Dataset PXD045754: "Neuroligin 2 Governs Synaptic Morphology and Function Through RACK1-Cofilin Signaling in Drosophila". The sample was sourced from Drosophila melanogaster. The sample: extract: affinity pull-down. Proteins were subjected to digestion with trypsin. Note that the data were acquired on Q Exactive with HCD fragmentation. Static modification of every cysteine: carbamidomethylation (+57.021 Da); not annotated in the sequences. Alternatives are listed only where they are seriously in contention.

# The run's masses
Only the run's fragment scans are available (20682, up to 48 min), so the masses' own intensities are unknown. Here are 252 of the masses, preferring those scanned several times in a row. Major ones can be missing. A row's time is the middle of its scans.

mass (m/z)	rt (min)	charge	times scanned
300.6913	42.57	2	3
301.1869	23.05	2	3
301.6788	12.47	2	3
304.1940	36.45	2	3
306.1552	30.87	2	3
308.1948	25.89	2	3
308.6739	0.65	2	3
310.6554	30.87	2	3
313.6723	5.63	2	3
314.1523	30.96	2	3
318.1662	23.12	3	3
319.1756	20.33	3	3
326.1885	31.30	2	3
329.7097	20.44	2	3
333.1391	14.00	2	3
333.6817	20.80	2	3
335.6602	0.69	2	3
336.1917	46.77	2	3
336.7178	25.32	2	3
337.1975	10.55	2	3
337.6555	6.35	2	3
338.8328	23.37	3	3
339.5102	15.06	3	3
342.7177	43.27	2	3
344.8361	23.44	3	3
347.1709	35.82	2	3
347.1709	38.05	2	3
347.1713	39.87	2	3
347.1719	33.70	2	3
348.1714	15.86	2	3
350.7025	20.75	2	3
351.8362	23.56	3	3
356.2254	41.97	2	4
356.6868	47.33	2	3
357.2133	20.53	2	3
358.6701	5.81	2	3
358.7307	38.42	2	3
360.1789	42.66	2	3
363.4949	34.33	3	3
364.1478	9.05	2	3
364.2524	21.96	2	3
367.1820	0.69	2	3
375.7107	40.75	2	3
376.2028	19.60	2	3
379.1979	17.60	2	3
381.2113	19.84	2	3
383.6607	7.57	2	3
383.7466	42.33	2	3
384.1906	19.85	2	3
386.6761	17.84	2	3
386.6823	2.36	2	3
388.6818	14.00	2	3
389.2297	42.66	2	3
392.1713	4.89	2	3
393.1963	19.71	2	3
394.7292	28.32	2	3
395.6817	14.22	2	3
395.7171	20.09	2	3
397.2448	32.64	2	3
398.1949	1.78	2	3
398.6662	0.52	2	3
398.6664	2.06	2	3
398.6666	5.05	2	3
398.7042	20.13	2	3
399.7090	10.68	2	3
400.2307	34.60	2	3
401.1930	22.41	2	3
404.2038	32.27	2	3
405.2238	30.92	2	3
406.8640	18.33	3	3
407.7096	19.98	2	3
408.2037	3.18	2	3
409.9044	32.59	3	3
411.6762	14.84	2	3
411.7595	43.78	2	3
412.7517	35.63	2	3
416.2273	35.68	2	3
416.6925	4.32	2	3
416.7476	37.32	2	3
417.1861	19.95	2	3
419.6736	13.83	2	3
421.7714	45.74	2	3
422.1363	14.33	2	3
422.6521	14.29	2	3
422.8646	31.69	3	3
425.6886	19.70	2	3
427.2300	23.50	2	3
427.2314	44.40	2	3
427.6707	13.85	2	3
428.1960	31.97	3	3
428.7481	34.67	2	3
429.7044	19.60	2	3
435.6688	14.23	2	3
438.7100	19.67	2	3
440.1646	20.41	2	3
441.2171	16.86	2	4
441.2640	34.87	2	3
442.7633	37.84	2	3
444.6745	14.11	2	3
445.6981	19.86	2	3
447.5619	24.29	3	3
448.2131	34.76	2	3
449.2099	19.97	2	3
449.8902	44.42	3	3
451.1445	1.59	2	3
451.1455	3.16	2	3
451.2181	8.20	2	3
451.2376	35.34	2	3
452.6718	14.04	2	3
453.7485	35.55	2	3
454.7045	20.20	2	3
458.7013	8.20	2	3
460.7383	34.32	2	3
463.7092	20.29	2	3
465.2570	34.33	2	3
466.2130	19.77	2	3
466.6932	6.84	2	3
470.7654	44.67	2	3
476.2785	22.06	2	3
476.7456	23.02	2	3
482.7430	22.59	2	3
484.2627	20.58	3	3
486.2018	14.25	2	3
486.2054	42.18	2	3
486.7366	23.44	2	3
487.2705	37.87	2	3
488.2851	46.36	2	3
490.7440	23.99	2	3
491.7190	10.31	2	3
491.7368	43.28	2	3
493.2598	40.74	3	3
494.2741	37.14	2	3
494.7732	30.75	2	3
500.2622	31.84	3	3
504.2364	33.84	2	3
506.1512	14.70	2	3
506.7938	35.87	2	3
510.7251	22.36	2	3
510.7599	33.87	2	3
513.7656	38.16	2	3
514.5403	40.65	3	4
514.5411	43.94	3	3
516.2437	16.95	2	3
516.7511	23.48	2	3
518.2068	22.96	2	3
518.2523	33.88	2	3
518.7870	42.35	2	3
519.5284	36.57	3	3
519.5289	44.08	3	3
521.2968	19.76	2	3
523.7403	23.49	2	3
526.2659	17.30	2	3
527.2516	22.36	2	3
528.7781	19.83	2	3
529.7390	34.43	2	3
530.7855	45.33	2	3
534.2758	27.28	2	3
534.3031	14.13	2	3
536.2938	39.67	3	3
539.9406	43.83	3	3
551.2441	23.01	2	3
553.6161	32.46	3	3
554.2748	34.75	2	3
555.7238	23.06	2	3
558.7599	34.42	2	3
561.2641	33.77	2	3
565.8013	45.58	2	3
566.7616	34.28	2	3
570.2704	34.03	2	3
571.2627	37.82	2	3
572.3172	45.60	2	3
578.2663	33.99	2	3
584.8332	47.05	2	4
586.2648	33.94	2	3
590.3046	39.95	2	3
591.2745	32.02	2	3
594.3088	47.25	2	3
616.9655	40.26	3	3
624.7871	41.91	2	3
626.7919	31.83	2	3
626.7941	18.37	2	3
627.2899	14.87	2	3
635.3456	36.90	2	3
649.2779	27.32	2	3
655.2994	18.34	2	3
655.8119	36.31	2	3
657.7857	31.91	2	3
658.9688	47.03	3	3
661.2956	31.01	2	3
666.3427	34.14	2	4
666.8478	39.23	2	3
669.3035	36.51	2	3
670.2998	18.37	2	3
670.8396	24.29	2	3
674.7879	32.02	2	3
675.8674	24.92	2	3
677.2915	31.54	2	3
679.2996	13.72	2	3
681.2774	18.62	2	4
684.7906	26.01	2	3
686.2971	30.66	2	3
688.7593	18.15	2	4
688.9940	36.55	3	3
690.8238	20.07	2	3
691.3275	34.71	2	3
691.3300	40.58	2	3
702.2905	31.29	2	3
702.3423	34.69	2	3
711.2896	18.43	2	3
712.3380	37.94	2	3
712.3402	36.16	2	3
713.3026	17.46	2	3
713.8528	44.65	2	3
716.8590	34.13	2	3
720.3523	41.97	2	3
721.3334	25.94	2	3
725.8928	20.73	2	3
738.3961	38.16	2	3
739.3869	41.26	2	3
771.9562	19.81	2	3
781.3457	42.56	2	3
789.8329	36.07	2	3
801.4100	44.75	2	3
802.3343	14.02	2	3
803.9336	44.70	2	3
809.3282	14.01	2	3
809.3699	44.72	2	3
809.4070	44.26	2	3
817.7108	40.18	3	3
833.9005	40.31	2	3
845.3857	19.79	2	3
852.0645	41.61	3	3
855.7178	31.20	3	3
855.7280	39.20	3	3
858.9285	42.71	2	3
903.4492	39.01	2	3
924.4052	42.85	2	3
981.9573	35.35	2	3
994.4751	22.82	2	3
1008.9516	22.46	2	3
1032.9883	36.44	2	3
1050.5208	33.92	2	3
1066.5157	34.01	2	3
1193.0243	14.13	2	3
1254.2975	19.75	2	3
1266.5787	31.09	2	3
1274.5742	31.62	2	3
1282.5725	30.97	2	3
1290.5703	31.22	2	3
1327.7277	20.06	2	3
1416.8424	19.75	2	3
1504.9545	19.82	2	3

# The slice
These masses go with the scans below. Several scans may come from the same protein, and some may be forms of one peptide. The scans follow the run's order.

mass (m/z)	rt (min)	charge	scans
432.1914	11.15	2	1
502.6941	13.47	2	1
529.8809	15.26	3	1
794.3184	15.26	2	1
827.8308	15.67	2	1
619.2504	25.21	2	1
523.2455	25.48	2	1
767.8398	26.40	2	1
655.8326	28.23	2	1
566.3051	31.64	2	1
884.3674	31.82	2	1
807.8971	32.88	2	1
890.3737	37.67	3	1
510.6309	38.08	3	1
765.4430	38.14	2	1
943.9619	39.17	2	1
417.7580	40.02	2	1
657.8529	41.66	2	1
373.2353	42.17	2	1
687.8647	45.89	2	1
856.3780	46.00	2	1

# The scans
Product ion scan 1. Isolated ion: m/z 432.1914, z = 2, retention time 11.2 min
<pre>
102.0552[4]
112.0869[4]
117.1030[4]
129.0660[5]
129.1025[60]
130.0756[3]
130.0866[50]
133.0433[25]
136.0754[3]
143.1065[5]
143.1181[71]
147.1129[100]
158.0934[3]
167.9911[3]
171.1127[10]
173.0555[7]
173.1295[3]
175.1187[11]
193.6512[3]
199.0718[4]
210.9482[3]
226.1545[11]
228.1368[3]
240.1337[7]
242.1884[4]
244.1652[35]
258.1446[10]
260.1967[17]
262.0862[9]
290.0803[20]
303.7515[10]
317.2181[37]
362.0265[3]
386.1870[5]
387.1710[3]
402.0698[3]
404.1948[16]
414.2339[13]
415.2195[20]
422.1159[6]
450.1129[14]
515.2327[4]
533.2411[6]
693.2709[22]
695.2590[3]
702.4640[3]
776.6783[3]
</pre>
Labelled peaks: 147.1129 [y1 +K], 244.1652 [y2 +P], 404.1948 [y3 +C], 533.2411 [y4 +E], 693.2709 [y5 +C], 171.1127 [b2 +AV], 129.1025 [y1-H2O], 130.0866 [y1-NH3], 226.1545 [y2-H2O], 386.1870 [y3-H2O], 387.1710 [y3-NH3], 515.2327 [y4-H2O], 143.1181 [a2], 262.0862 [internal CE-CO], 290.0803 [internal CE], 450.1129 [internal CEC], 102.0552 [immonium E], 133.0433 [immonium C(cam)]
Candidate peptides:
- AVCECPK [confident, 99%]
Source protein: Asperous, isoform A (aspr, Q9W5X1)

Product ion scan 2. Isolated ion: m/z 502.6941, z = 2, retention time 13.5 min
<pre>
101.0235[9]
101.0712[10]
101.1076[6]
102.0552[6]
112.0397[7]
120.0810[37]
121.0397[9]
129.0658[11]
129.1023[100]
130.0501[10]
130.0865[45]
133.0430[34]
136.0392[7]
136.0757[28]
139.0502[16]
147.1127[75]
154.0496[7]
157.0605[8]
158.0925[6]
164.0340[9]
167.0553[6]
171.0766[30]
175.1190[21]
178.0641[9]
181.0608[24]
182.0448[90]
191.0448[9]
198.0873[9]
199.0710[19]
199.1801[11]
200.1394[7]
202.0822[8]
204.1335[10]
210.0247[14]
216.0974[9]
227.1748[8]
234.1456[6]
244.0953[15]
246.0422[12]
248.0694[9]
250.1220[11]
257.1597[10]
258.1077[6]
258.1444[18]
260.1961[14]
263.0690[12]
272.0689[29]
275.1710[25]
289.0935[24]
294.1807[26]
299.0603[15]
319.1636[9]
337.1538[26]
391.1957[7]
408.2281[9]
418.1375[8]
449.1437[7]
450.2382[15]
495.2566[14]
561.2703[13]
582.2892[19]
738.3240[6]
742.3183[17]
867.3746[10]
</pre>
Labelled peaks: 147.1127 [y1 +K], 294.1807 [y2 +F], 408.2281 [y3 +N], 495.2566 [y4 +S], 582.2892 [y5 +S], 742.3183 [y6 +C], 263.0690 [b2 +DM(+15.99)], 129.1023 [y1-H2O], 130.0865 [y1-NH3], 391.1957 [y3-NH3], 199.0710 [b2-CH4SO], 449.1437 [internal CSSN], 101.1076 [immonium K], 120.0810 [immonium F], 133.0430 [immonium C(cam)]
Candidate peptides:
- DM(+15.99)CSSNFK [confident, 98%]
Source protein: Asperous, isoform A (aspr, Q9W5X1)

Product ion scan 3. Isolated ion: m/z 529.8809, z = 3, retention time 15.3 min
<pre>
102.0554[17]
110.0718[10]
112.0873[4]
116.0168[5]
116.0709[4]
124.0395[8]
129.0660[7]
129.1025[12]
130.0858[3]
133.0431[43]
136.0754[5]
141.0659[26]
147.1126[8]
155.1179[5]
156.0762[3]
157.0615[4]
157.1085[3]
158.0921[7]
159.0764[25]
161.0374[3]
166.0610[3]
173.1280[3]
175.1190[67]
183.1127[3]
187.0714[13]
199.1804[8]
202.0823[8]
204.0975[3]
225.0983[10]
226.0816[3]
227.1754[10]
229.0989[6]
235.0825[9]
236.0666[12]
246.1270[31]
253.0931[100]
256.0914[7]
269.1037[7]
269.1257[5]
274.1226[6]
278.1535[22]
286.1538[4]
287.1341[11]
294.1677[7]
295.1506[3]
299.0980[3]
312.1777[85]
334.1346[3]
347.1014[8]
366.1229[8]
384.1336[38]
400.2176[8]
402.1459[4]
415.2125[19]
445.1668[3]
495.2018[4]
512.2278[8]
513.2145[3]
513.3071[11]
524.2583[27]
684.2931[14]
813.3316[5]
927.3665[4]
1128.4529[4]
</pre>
Labelled peaks: 175.1190 [y1 +R], 312.1777 [y2 +H], 524.2583 [y4 +PD], 684.2931 [y5 +C], 813.3316 [y6 +E], 927.3665 [y7 +N], 1128.4529 [y9 +SN], 187.0714 [b2 +GE], 347.1014 [b3 +C], 157.1085 [y1-H2O], 158.0921 [y1-NH3], 294.1677 [y2-H2O], 295.1506 [y2-NH3], 334.1346 [y5-NH3++], 159.0764 [a2], 445.1668 [internal SNNE], 102.0554 [immonium E], 110.0718 [immonium H], 112.0873 [immonium R-NH3], 133.0431 [immonium C(cam)]
Candidate peptides:
- GECLSNNECPDHR [confident, 99%]
Source protein: Asperous, isoform A (aspr, Q9W5X1)

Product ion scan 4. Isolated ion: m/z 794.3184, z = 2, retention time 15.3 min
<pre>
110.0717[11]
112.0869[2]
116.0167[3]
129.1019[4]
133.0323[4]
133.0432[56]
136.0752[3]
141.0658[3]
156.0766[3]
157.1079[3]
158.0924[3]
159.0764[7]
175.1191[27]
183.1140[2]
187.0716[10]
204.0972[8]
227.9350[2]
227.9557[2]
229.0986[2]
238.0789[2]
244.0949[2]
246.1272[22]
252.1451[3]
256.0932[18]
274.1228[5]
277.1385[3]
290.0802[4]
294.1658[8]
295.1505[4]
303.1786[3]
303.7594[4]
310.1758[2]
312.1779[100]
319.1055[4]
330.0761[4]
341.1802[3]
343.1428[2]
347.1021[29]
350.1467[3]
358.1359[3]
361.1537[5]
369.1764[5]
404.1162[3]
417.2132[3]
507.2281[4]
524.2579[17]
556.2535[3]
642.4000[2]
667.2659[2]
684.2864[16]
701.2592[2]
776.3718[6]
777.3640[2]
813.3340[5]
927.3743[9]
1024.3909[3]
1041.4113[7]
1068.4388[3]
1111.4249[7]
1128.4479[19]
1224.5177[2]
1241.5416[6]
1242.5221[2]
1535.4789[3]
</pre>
The same neutral mass as scan 3, at another charge and at about the same time. The peaks in common include that scan's b3, y1, y2, y4, y5, y6, y7 and y9.
Labelled peaks: 175.1191 [y1 +R], 312.1779 [y2 +H], 524.2579 [y4 +PD], 684.2864 [y5 +C], 813.3340 [y6 +E], 927.3743 [y7 +N], 1041.4113 [y8 +N], 1128.4479 [y9 +S], 1241.5416 [y10 +L], 187.0716 [b2 +GE], 347.1021 [b3 +C], 157.1079 [y1-H2O], 158.0924 [y1-NH3], 294.1658 [y2-H2O], 295.1505 [y2-NH3], 507.2281 [y4-NH3], 667.2659 [y5-NH3], 1024.3909 [y8-NH3], 1111.4249 [y9-NH3], 1224.5177 [y10-NH3], 159.0764 [a2], 319.1055 [a3], 244.0949 [internal NE], 246.1272 [internal CL-CO], 274.1228 [internal CL], 290.0802 [internal EC], 343.1428 [internal CLS-H2O], 350.1467 [internal PDH], 358.1359 [internal NNE], 361.1537 [internal CLS], 110.0717 [immonium H], 112.0869 [immonium R-NH3], 133.0432 [immonium C(cam)]
Candidate peptides:
- GECLSNNECPDHR [confident, 99%]
Source protein: Asperous, isoform A (aspr, Q9W5X1)

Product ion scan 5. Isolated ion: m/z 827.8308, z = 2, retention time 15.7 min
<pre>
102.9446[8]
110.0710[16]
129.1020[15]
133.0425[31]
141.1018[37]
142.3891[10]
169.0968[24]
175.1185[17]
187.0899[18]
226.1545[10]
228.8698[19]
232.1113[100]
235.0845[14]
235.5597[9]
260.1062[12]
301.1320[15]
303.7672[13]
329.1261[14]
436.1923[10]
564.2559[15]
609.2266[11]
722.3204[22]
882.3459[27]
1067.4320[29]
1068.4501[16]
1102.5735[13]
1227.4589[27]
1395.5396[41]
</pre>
Labelled peaks: 175.1185 [y1 +R], 436.1923 [y3 +TC], 564.2559 [y5 +GA], 722.3204 [y7 +GT], 882.3459 [y8 +C], 1067.4320 [y10 +GQ], 1227.4589 [y11 +C], 1395.5396 [y13 +PA], 260.1062 [b2 +CV], 133.0425 [a1], 232.1113 [a2], 141.1018 [internal PA-CO], 169.0968 [internal PA], 329.1261 [internal PAC]
Candidate peptides:
- CVPACGQCGTGATCR [confident, 99%]
Source protein: Asperous, isoform A (aspr, Q9W5X1)

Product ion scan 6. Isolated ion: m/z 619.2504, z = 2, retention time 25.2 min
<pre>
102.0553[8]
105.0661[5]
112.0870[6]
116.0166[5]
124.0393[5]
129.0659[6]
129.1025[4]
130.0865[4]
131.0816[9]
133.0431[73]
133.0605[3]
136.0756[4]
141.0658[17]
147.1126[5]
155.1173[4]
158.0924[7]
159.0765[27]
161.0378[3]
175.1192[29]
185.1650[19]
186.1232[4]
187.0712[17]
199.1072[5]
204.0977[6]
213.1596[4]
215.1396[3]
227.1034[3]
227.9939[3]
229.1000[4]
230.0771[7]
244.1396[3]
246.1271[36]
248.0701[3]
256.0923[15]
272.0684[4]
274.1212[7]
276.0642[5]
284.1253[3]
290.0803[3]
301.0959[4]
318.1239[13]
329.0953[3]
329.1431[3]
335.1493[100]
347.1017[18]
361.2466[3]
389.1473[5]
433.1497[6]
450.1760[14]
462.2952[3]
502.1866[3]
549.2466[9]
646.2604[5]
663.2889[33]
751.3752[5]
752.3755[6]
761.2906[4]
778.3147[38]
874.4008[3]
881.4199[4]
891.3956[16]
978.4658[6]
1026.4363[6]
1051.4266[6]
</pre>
Labelled peaks: 175.1192 [y1 +R], 335.1493 [y2 +C], 450.1760 [y3 +D], 549.2466 [y4 +V], 663.2889 [y5 +N], 778.3147 [y6 +D], 891.3956 [y7 +L], 1051.4266 [y8 +C], 187.0712 [b2 +GE], 347.1017 [b3 +C], 158.0924 [y1-NH3], 318.1239 [y2-NH3], 433.1497 [y3-NH3], 646.2604 [y5-NH3], 761.2906 [y6-NH3], 159.0765 [a2], 230.0771 [internal DN], 246.1271 [internal CL-CO], 248.0701 [internal DC-CO], 272.0684 [internal EC-H2O], 274.1212 [internal CL], 276.0642 [internal DC], 290.0803 [internal EC], 329.1431 [internal DNV], 389.1473 [internal CLD], 102.0553 [immonium E], 112.0870 [immonium R-NH3], 133.0431 [immonium C(cam)]
Candidate peptides:
- GECLDNVDCR [confident, 99%]
Source protein: Asperous, isoform A (aspr, Q9W5X1)

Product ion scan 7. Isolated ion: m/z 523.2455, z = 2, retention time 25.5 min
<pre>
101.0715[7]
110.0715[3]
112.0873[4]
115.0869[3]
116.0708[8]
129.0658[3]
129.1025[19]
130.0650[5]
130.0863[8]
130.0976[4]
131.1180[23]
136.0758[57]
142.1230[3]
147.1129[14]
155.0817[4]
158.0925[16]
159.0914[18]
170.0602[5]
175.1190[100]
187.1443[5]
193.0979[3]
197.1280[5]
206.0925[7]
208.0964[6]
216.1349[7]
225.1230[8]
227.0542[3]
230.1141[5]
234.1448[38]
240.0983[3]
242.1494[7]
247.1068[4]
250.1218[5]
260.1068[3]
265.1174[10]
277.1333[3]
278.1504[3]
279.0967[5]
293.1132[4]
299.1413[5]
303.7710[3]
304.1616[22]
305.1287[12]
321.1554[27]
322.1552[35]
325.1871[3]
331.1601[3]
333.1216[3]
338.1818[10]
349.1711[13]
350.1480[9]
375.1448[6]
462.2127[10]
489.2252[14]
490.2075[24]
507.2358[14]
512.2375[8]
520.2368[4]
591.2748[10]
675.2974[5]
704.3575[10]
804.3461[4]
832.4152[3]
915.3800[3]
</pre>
Labelled peaks: 147.1129 [y1 +K], 234.1448 [y2 +S], 349.1711 [y3 +D], 512.2375 [y4 +Y], 675.2974 [y5 +Y], 804.3461 [y6 +E], 242.1494 [b2 +LQ], 129.1025 [y1-H2O], 130.0863 [y1-NH3], 216.1349 [y2-H2O], 331.1601 [y3-H2O], 915.3800 [y7-NH3], 225.1230 [b2-NH3], 101.0715 [immonium Q], 136.0758 [immonium Y]
Candidate peptides:
- LQEYYDSK [confident, 99%]
Source protein: Glucose-6-phosphate isomerase (Pgi, P52029)

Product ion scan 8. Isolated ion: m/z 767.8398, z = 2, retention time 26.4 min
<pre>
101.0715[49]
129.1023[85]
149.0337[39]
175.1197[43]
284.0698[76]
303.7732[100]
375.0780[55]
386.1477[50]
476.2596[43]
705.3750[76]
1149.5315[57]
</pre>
Labelled peaks: 175.1197 [y1 +R], 705.3750 [y6], 1149.5315 [y11], 386.1477 [b3 +CPQ], 101.0715 [immonium Q]
Candidate peptides:
- CPQGQSGDALVSCR [tentative, 60%]
- something else [tentative, 40%]
Source protein: Asperous, isoform A (aspr, Q9W5X1), if the peptide is right

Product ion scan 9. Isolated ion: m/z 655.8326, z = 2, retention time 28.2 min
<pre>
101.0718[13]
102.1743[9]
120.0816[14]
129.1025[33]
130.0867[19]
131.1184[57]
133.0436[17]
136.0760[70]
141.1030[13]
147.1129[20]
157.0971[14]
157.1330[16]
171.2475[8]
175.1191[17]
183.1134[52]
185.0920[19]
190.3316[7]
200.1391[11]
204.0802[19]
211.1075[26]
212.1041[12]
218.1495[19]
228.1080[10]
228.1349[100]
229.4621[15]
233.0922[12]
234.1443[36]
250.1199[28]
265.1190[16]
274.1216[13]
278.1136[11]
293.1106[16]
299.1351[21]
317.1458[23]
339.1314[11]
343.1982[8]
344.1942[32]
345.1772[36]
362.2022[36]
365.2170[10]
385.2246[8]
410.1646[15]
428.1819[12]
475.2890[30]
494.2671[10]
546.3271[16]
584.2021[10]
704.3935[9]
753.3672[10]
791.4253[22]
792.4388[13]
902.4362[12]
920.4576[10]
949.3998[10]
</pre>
Labelled peaks: 147.1129 [y1 +K], 234.1443 [y2 +S], 362.2022 [y3 +Q], 475.2890 [y4 +I], 546.3271 [y5 +A], 704.3935 [y7 +GT], 791.4253 [y8 +S], 920.4576 [y9 +E], 228.1349 [b2 +IN], 129.1025 [y1-H2O], 130.0867 [y1-NH3], 344.1942 [y3-H2O], 345.1772 [y3-NH3], 211.1075 [b2-NH3], 200.1391 [a2], 250.1199 [internal NY-CO], 265.1190 [internal YE-CO], 278.1136 [internal NY], 293.1106 [internal YE], 317.1458 [internal SGTA], 343.1982 [internal GTAI], 101.0718 [immonium Q], 136.0760 [immonium Y]
Candidate peptides:
- INYESGTAIQSK [confident, 99%]
Source protein: Protein SEC13 homolog (Sec13, Q9V3J4)

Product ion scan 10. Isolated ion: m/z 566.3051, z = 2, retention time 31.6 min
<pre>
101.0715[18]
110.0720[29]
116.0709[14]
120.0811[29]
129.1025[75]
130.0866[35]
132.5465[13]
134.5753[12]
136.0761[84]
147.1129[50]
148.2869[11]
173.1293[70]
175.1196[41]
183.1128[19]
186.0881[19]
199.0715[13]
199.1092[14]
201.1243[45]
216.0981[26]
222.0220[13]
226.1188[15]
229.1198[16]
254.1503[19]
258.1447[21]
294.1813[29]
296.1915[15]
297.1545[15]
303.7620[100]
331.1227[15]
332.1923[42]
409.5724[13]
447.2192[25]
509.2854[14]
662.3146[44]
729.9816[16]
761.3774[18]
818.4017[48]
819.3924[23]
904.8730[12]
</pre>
Labelled peaks: 147.1129 [y1 +K], 332.1923 [y3 +GQ], 447.2192 [y4 +D], 662.3146 [y6 +SQ], 761.3774 [y7 +V], 818.4017 [y8 +G], 201.1243 [b2 +LS], 129.1025 [y1-H2O], 130.0866 [y1-NH3], 258.1447 [y2-NH3], 183.1128 [b2-H2O], 296.1915 [b3-H2O], 173.1293 [a2], 331.1227 [internal SQD], 101.0715 [immonium Q]
Candidate peptides:
- LSIGVSQDGQK [confident, 99%]
Source protein: GH08941p (qsm, Q7K3W4)

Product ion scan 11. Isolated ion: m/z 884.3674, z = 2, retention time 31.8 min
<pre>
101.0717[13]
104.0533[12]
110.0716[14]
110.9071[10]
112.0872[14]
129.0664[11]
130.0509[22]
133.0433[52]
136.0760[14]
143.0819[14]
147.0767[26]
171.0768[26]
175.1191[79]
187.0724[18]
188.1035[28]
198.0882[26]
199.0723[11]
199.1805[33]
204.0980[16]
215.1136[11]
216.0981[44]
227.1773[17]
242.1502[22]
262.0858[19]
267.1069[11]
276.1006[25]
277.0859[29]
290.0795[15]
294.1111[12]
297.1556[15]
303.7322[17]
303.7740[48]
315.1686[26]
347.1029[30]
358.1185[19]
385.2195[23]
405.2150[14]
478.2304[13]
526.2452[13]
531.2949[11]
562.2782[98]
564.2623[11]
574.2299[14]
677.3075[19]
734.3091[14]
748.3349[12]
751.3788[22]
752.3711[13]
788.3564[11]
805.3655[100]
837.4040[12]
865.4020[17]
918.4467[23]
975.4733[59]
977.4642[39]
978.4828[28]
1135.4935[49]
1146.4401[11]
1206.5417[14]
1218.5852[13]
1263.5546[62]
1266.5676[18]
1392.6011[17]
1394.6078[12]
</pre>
Labelled peaks: 175.1191 [y1 +R], 562.2782 [y4 +CNL], 677.3075 [y5 +D], 748.3349 [y6 +A], 805.3655 [y7 +G], 918.4467 [y8 +I], 975.4733 [y9 +G], 1135.4935 [y10 +C], 1206.5417 [y11 +A], 1263.5546 [y12 +G], 1392.6011 [y13 +E], 216.0981 [b2 +NT], 385.2195 [y3-NH3], 198.0882 [b2-H2O], 199.0723 [b2-NH3], 358.1185 [b3-H2O], 188.1035 [a2], 101.0717 [internal GA-CO], 129.0664 [internal GA], 187.0724 [internal EG], 242.1502 [internal IGA], 262.0858 [internal TC], 290.0795 [internal CE], 347.1029 [internal CEG], 112.0872 [immonium R-NH3], 133.0433 [immonium C(cam)]
Candidate peptides:
- NTCEGACGIGADCNLR [confident, 99%]
Source protein: Asperous, isoform A (aspr, Q9W5X1)

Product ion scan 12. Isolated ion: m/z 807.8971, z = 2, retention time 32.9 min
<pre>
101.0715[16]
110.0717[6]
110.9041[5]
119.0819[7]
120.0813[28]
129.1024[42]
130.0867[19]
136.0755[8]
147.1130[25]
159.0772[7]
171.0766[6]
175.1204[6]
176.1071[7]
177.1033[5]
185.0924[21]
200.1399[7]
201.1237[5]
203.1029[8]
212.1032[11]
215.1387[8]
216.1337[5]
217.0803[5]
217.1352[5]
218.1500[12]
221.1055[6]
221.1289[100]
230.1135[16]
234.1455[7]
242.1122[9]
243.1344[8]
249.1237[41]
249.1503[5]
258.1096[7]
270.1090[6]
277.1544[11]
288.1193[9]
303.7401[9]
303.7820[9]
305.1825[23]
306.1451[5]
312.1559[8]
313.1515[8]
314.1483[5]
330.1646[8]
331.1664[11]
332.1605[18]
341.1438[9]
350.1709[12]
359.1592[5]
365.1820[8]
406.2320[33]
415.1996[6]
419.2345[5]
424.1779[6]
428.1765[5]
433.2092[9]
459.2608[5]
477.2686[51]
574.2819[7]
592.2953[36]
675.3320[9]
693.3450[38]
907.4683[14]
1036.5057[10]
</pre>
Labelled peaks: 147.1130 [y1 +K], 218.1500 [y2 +A], 305.1825 [y3 +S], 406.2320 [y4 +T], 477.2686 [y5 +A], 592.2953 [y6 +N(+0.98)], 693.3450 [y7 +T], 907.4683 [y9 +TI], 1036.5057 [y10 +E], 249.1237 [b2 +TF], 350.1709 [b3 +T], 129.1024 [y1-H2O], 130.0867 [y1-NH3], 200.1399 [y2-H2O], 201.1237 [y2-NH3], 459.2608 [y5-H2O], 574.2819 [y6-H2O], 675.3320 [y7-H2O], 332.1605 [b3-H2O], 433.2092 [b4-H2O], 221.1289 [a2], 159.0772 [internal SA], 185.0924 [internal TT-H2O], 203.1029 [internal TT], 212.1032 [internal TQ-H2O], 215.1387 [internal TI], 217.0803 [internal TN(+0.98)], 230.1135 [internal TQ], 258.1096 [internal QE], 270.1090 [internal TN(+0.98)A-H2O], 288.1193 [internal TN(+0.98)A], 312.1559 [internal ITN(+0.98)-H2O], 330.1646 [internal ITN(+0.98)], 341.1438 [internal TQE-H2O], 359.1592 [internal TQE], 101.0715 [immonium Q], 120.0813 [immonium F]
Candidate peptides:
- TFTTQETITN(+0.98)ATSAK [confident, 99%]
Source protein: Glucose-6-phosphate isomerase (Pgi, P52029)

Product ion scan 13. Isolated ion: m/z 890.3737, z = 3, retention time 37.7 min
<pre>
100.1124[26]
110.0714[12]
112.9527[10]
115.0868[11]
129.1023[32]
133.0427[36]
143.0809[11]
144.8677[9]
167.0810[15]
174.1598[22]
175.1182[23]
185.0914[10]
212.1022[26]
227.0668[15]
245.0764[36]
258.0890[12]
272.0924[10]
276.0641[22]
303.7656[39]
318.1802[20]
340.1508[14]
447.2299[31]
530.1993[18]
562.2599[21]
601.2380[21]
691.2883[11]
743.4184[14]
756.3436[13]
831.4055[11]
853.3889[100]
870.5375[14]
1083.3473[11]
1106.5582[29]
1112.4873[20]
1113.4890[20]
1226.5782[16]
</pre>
Labelled peaks: 175.1182 [y1 +R], 447.2299 [y4 +NTG], 562.2599 [y5 +D], 756.3436 [y7 +GH], 853.3889 [y8 +P], 1112.4873 [y10 +CV], 245.0764 [b2 +ED], 227.0668 [b2-H2O], 340.1508 [b3-H2O], 530.1993 [internal PCGTN], 601.2380 [internal PCGTNA], 110.0714 [immonium H], 133.0427 [immonium C(cam)], 1113.4890 [y10 13C]
Candidate peptides:
- EDLCDPNPCGTNAICVPGHDNTGR [fairly confident, 90%]
Source protein: Asperous, isoform A (aspr, Q9W5X1)

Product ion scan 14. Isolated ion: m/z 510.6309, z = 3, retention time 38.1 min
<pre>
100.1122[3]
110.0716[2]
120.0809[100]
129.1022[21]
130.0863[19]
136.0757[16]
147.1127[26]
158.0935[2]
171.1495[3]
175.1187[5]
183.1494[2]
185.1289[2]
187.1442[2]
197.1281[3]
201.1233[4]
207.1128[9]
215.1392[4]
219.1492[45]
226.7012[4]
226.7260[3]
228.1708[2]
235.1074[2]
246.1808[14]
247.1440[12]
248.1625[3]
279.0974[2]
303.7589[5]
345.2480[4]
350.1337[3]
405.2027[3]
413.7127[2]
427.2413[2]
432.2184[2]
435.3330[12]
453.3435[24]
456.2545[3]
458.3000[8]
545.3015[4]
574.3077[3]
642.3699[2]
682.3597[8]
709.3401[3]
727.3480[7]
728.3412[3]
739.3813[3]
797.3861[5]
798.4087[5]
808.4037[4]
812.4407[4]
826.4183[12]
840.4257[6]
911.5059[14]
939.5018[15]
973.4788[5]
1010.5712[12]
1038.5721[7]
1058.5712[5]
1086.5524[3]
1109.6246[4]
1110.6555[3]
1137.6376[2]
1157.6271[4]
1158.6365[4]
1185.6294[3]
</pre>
Labelled peaks: 147.1127 [y1 +K], 246.1808 [y2 +V], 345.2480 [y3 +V], 642.3699 [y12++], 247.1440 [b2 +VF], 1185.6294 [b11], 129.1022 [y1-H2O], 130.0863 [y1-NH3], 228.1708 [y2-H2O], 1109.6246 [y10-H2O], 427.2413 [b8-H2O++], 219.1492 [a2], 201.1233 [internal SI], 120.0809 [immonium F]
Candidate peptides:
- VFVGNRPTNSIVVK [fairly confident, 90%]
Source protein: Glucose-6-phosphate isomerase (Pgi, P52029)

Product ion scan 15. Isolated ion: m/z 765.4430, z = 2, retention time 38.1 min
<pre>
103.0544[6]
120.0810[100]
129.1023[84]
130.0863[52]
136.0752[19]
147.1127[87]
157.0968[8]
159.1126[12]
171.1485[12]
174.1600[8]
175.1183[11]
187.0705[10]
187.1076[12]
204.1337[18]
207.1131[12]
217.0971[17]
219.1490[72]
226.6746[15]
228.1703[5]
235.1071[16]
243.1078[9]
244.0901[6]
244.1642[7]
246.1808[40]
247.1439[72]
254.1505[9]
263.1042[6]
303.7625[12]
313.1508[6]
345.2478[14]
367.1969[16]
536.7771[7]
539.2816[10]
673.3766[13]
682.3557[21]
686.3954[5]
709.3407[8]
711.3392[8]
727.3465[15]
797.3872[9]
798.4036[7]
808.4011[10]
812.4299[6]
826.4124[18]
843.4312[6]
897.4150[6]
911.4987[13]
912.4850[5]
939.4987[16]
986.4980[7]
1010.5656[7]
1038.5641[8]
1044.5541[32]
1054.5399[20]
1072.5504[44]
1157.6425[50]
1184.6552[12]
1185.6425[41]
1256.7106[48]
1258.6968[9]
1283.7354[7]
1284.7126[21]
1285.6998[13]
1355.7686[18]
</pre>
Same neutral mass as scan 14, at another charge and at about the same time. The peaks in common include that scan's b2, b11, y1, y2 and y3.
Labelled peaks: 147.1127 [y1 +K], 246.1808 [y2 +V], 345.2478 [y3 +V], 1184.6552 [y11], 1283.7354 [y12 +V], 247.1439 [b2 +VF], 673.3766 [b6], 1072.5504 [b10], 536.7771 [b10++], 1185.6425 [b11 +I], 1284.7126 [b12 +V], 129.1023 [y1-H2O], 130.0863 [y1-NH3], 228.1703 [y2-H2O], 1054.5399 [b10-H2O], 219.1490 [a2], 1044.5541 [a10], 1157.6425 [a11], 1256.7106 [a12], 157.0968 [internal VG], 313.1508 [internal PTN], 120.0810 [immonium F]
Candidate peptides:
- VFVGNRPTNSIVVK [confident, 99%]
Source protein: Glucose-6-phosphate isomerase (Pgi, P52029)

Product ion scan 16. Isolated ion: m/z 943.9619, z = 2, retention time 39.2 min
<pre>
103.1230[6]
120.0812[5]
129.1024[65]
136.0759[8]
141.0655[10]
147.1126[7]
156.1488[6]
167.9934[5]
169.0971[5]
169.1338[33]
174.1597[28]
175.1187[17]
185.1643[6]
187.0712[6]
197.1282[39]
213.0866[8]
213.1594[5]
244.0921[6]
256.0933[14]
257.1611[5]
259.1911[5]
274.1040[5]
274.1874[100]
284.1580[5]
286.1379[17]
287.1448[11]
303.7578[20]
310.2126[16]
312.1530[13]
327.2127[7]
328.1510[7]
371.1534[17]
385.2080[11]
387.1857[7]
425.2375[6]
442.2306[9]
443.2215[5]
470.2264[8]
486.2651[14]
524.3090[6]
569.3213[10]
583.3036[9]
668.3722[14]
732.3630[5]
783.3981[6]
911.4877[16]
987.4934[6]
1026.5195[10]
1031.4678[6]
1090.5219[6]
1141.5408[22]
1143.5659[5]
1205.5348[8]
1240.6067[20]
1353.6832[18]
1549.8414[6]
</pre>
Labelled peaks: 175.1187 [y1 +R], 274.1874 [y2 +V], 486.2651 [y4 +PD], 732.3630 [y6 +VM(+15.99)], 1090.5219 [y9 +DKD], 1205.5348 [y10 +D], 274.1040 [b3 +GTD], 371.1534 [b4 +P], 470.2264 [b5 +V], 583.3036 [b6 +L], 257.1611 [y2-NH3], 668.3722 [y6-CH4SO], 783.3981 [y7-CH4SO], 911.4877 [y8-CH4SO], 1026.5195 [y9-CH4SO], 1141.5408 [y10-CH4SO], 1240.6067 [y11-CH4SO], 141.0655 [b2-H2O], 256.0933 [b3-H2O], 442.2306 [a5], 310.2126 [internal PVL], 312.1530 [internal DPV], 425.2375 [internal DPVL], 524.3090 [internal PVLVD]
Candidate peptides:
- GTDPVLVDDKDVM(+15.99)PDVR [confident, 99%]
Source protein: Glucose-6-phosphate isomerase (Pgi, P52029)

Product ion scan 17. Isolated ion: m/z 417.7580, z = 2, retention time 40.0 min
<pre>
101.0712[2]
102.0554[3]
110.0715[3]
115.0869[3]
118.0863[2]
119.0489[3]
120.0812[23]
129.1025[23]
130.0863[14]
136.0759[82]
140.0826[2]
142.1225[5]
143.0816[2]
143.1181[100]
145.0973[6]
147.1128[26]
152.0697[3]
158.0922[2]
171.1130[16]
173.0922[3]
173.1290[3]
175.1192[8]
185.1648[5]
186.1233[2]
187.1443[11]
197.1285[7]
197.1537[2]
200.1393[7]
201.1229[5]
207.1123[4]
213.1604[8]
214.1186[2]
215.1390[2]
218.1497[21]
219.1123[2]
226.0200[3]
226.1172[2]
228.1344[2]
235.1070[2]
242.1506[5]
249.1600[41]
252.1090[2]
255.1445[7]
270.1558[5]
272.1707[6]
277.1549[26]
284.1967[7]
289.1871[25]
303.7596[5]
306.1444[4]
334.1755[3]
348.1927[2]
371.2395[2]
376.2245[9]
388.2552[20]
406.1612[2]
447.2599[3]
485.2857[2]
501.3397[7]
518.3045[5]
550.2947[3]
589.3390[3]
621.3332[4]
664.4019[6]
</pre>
Labelled peaks: 147.1128 [y1 +K], 218.1497 [y2 +A], 289.1871 [y3 +A], 388.2552 [y4 +V], 501.3397 [y5 +I], 664.4019 [y6 +Y], 171.1130 [b2 +GI], 334.1755 [b3 +Y], 447.2599 [b4 +I], 129.1025 [y1-H2O], 130.0863 [y1-NH3], 200.1393 [y2-H2O], 201.1229 [y2-NH3], 143.1181 [a2], 115.0869 [internal AA-CO], 143.0816 [internal AA], 185.1648 [internal IV-CO], 213.1604 [internal IV], 242.1506 [internal VAA], 249.1600 [internal IY-CO], 277.1549 [internal IY], 284.1967 [internal IVA], 376.2245 [internal YIV], 136.0759 [immonium Y]
Candidate peptides:
- GIYIVAAK [confident, 99%]
Source protein: HL08109p (Acaa, Q9VL70)

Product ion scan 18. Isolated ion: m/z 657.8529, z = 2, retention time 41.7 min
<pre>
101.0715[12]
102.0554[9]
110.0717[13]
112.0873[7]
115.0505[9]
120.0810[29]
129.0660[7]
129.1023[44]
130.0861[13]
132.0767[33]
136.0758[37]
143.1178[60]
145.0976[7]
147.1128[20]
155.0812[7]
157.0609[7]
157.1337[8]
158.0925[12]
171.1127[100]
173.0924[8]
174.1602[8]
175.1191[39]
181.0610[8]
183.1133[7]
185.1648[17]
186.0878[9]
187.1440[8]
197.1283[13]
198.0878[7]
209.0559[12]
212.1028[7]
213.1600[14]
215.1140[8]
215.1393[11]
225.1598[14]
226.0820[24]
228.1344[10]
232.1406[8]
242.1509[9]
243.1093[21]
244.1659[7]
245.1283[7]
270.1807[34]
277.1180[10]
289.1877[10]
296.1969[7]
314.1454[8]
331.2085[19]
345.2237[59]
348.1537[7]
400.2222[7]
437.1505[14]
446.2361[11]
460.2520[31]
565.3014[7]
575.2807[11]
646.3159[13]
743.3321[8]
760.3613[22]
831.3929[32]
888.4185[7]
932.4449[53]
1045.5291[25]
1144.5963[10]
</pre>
Labelled peaks: 175.1191 [y1 +R], 232.1406 [y2 +G], 345.2237 [y3 +L], 460.2520 [y4 +D], 575.2807 [y5 +D], 646.3159 [y6 +A], 760.3613 [y7 +N], 831.3929 [y8 +A], 932.4449 [y9 +T], 1045.5291 [y10 +L], 1144.5963 [y11 +V], 171.1127 [b2 +AV], 270.1807 [b3 +V], 158.0925 [y1-NH3], 215.1140 [y2-NH3], 743.3321 [y7-NH3], 143.1178 [a2], 145.0976 [internal TA-CO], 155.0812 [internal TA-H2O], 173.0924 [internal TA], 185.1648 [internal VL-CO], 186.0878 [internal AN], 187.1440 [internal LT-CO], 197.1283 [internal LT-H2O], 213.1600 [internal VL], 215.1393 [internal LT], 400.2222 [internal LTAN], 112.0873 [immonium R-NH3]
Candidate peptides:
- AVVLTANADDLGR [confident, 99%]
Source protein: Extracellular superoxide dismutase [Cu-Zn] (CCS-RA, C6TP82)

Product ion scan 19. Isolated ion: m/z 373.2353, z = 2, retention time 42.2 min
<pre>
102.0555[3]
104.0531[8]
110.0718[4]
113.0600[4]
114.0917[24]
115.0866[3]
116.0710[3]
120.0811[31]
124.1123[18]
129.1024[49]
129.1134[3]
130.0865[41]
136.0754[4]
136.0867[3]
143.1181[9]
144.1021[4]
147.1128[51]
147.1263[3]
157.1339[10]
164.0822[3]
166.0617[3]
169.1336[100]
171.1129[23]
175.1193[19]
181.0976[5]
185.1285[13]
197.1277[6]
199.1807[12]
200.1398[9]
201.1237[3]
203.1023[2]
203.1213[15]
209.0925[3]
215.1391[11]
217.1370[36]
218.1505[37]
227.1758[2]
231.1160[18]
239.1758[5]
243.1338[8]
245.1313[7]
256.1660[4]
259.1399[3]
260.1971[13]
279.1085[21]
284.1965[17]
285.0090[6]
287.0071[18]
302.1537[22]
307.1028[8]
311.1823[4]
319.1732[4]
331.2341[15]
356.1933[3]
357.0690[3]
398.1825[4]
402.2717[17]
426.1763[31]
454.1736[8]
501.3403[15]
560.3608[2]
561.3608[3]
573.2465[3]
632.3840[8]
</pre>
Labelled peaks: 147.1128 [y1 +K], 260.1971 [y2 +L], 331.2341 [y3 +A], 501.3403 [y5 +GL], 632.3840 [y6 +M], 245.1313 [b2 +LM], 302.1537 [b3 +G], 129.1024 [y1-H2O], 130.0865 [y1-NH3], 217.1370 [a2], 104.0531 [immonium M]
Candidate peptides:
- LMGLALK [confident, 99%]
Source protein: DNA repair protein RAD51 homolog 3 (spn-D, Q8SZ30)

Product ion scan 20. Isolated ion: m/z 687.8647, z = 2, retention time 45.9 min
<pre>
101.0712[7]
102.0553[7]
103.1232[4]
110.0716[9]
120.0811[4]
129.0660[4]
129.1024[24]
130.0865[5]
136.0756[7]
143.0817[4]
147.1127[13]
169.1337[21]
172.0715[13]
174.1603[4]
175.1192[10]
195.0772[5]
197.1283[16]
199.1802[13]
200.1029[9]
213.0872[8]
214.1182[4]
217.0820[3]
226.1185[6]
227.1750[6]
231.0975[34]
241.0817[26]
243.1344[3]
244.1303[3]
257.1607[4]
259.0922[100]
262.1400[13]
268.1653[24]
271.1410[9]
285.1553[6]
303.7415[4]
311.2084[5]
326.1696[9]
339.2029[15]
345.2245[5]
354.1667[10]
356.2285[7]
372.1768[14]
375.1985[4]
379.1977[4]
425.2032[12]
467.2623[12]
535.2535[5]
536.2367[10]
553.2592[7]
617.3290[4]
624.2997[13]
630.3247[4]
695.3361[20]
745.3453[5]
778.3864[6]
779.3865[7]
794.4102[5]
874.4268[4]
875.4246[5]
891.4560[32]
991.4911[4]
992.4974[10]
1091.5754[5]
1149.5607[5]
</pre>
Labelled peaks: 175.1192 [y1 +R], 345.2245 [y3 +GL], 778.3864 [y7], 991.4911 [y9 +NV], 172.0715 [b2 +GN], 285.1553 [b3 +I], 257.1607 [a3]
Candidate peptides:
- GNIVNVSSVCGLR [leaning, 75%]
- something else [doubtful, 25%]
Source protein: LD44221p (CG11005, Q8SX57), if the peptide is right

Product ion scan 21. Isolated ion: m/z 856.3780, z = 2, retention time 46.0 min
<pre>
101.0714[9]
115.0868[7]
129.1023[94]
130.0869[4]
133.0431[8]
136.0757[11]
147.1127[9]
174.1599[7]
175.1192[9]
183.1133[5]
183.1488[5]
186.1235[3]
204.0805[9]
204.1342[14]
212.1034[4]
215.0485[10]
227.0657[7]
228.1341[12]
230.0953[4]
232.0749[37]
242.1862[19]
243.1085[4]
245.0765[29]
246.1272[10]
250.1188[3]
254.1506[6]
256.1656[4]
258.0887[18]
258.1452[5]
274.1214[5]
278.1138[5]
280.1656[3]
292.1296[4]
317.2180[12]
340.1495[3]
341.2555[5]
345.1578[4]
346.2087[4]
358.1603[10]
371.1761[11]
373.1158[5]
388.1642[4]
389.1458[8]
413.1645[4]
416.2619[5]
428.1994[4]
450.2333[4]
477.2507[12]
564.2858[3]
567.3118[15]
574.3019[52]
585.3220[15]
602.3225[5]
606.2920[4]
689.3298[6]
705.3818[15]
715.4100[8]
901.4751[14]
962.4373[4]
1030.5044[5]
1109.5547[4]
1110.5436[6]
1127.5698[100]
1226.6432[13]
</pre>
Labelled peaks: 147.1127 [y1 +K], 204.1342 [y2 +G], 317.2180 [y3 +I], 477.2507 [y4 +C], 574.3019 [y5 +P], 689.3298 [y6 +D], 962.4373 [y8 +CI], 232.0749 [b2 +AC], 345.1578 [b3 +I], 129.1023 [y1-H2O], 130.0869 [y1-NH3], 186.1235 [y2-H2O], 204.0805 [a2], 371.1761 [internal PCI], 373.1158 [internal DPC], 388.1642 [internal CIN], 389.1458 [internal CID], 428.1994 [internal PCIG], 101.0714 [immonium Q], 133.0431 [immonium C(cam)], 136.0757 [immonium Y]
Candidate peptides:
- ACINYQCIDPCIGK [fairly confident, 90%]
Source protein: Asperous, isoform A (aspr, Q9W5X1)
Likely also present: EDLKVPEGELGEQLR (2+), giving 175.1192 [y1], 245.0765 [b2], 358.1603 [b3], 416.2619 [y3], 585.3220 [b5], 602.3225 [y5], 715.4100 [y6], 901.4751 [y8], 1127.5698 [y10], 1226.6432 [y11]

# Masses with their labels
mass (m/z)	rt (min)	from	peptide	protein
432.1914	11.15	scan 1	AVCECPK	aspr
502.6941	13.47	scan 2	DM(+15.99)CSSNFK	aspr
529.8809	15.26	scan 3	GECLSNNECPDHR	aspr
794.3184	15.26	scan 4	GECLSNNECPDHR	aspr
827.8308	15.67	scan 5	CVPACGQCGTGATCR	aspr
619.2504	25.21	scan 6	GECLDNVDCR	aspr
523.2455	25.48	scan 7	LQEYYDSK	Pgi
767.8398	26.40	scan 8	CPQGQSGDALVSCR (uncertain)	aspr, if the peptide is right
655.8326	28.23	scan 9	INYESGTAIQSK	Sec13
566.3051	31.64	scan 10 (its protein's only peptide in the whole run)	LSIGVSQDGQK	qsm (rests on one peptide)
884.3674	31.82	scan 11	NTCEGACGIGADCNLR	aspr
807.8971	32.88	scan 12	TFTTQETITN(+0.98)ATSAK	Pgi
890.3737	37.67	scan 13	EDLCDPNPCGTNAICVPGHDNTGR	aspr
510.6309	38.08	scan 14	VFVGNRPTNSIVVK	Pgi
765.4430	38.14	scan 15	VFVGNRPTNSIVVK	Pgi
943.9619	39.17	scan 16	GTDPVLVDDKDVM(+15.99)PDVR	Pgi
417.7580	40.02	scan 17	GIYIVAAK	Acaa
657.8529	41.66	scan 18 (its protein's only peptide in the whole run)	AVVLTANADDLGR	CCS-RA (rests on one peptide)
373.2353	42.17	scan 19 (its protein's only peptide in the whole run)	LMGLALK	spn-D (rests on one peptide)
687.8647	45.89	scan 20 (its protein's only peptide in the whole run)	GNIVNVSSVCGLR (uncertain)	LD44221p (Q8SX57), if the peptide is right (rests on one peptide)
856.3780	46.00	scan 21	ACINYQCIDPCIGK	aspr

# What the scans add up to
- Scans 1, 2, 3, 4, 5, 6, 11, 13 and 21: 8 peptides of Asperous, isoform A (aspr, Q9W5X1). These scans cover residues 105-114, 218-240, 247-253, 287-302, 328-351 and 373-399 of its 441 residues. Scan 8 may belong here too.
- Scans 7, 12, 14, 15 and 16: 4 peptides of Glucose-6-phosphate isomerase (Pgi, P52029). These scans cover residues 17-24, 112-128, 216-230 and 471-484 of its 558 residues.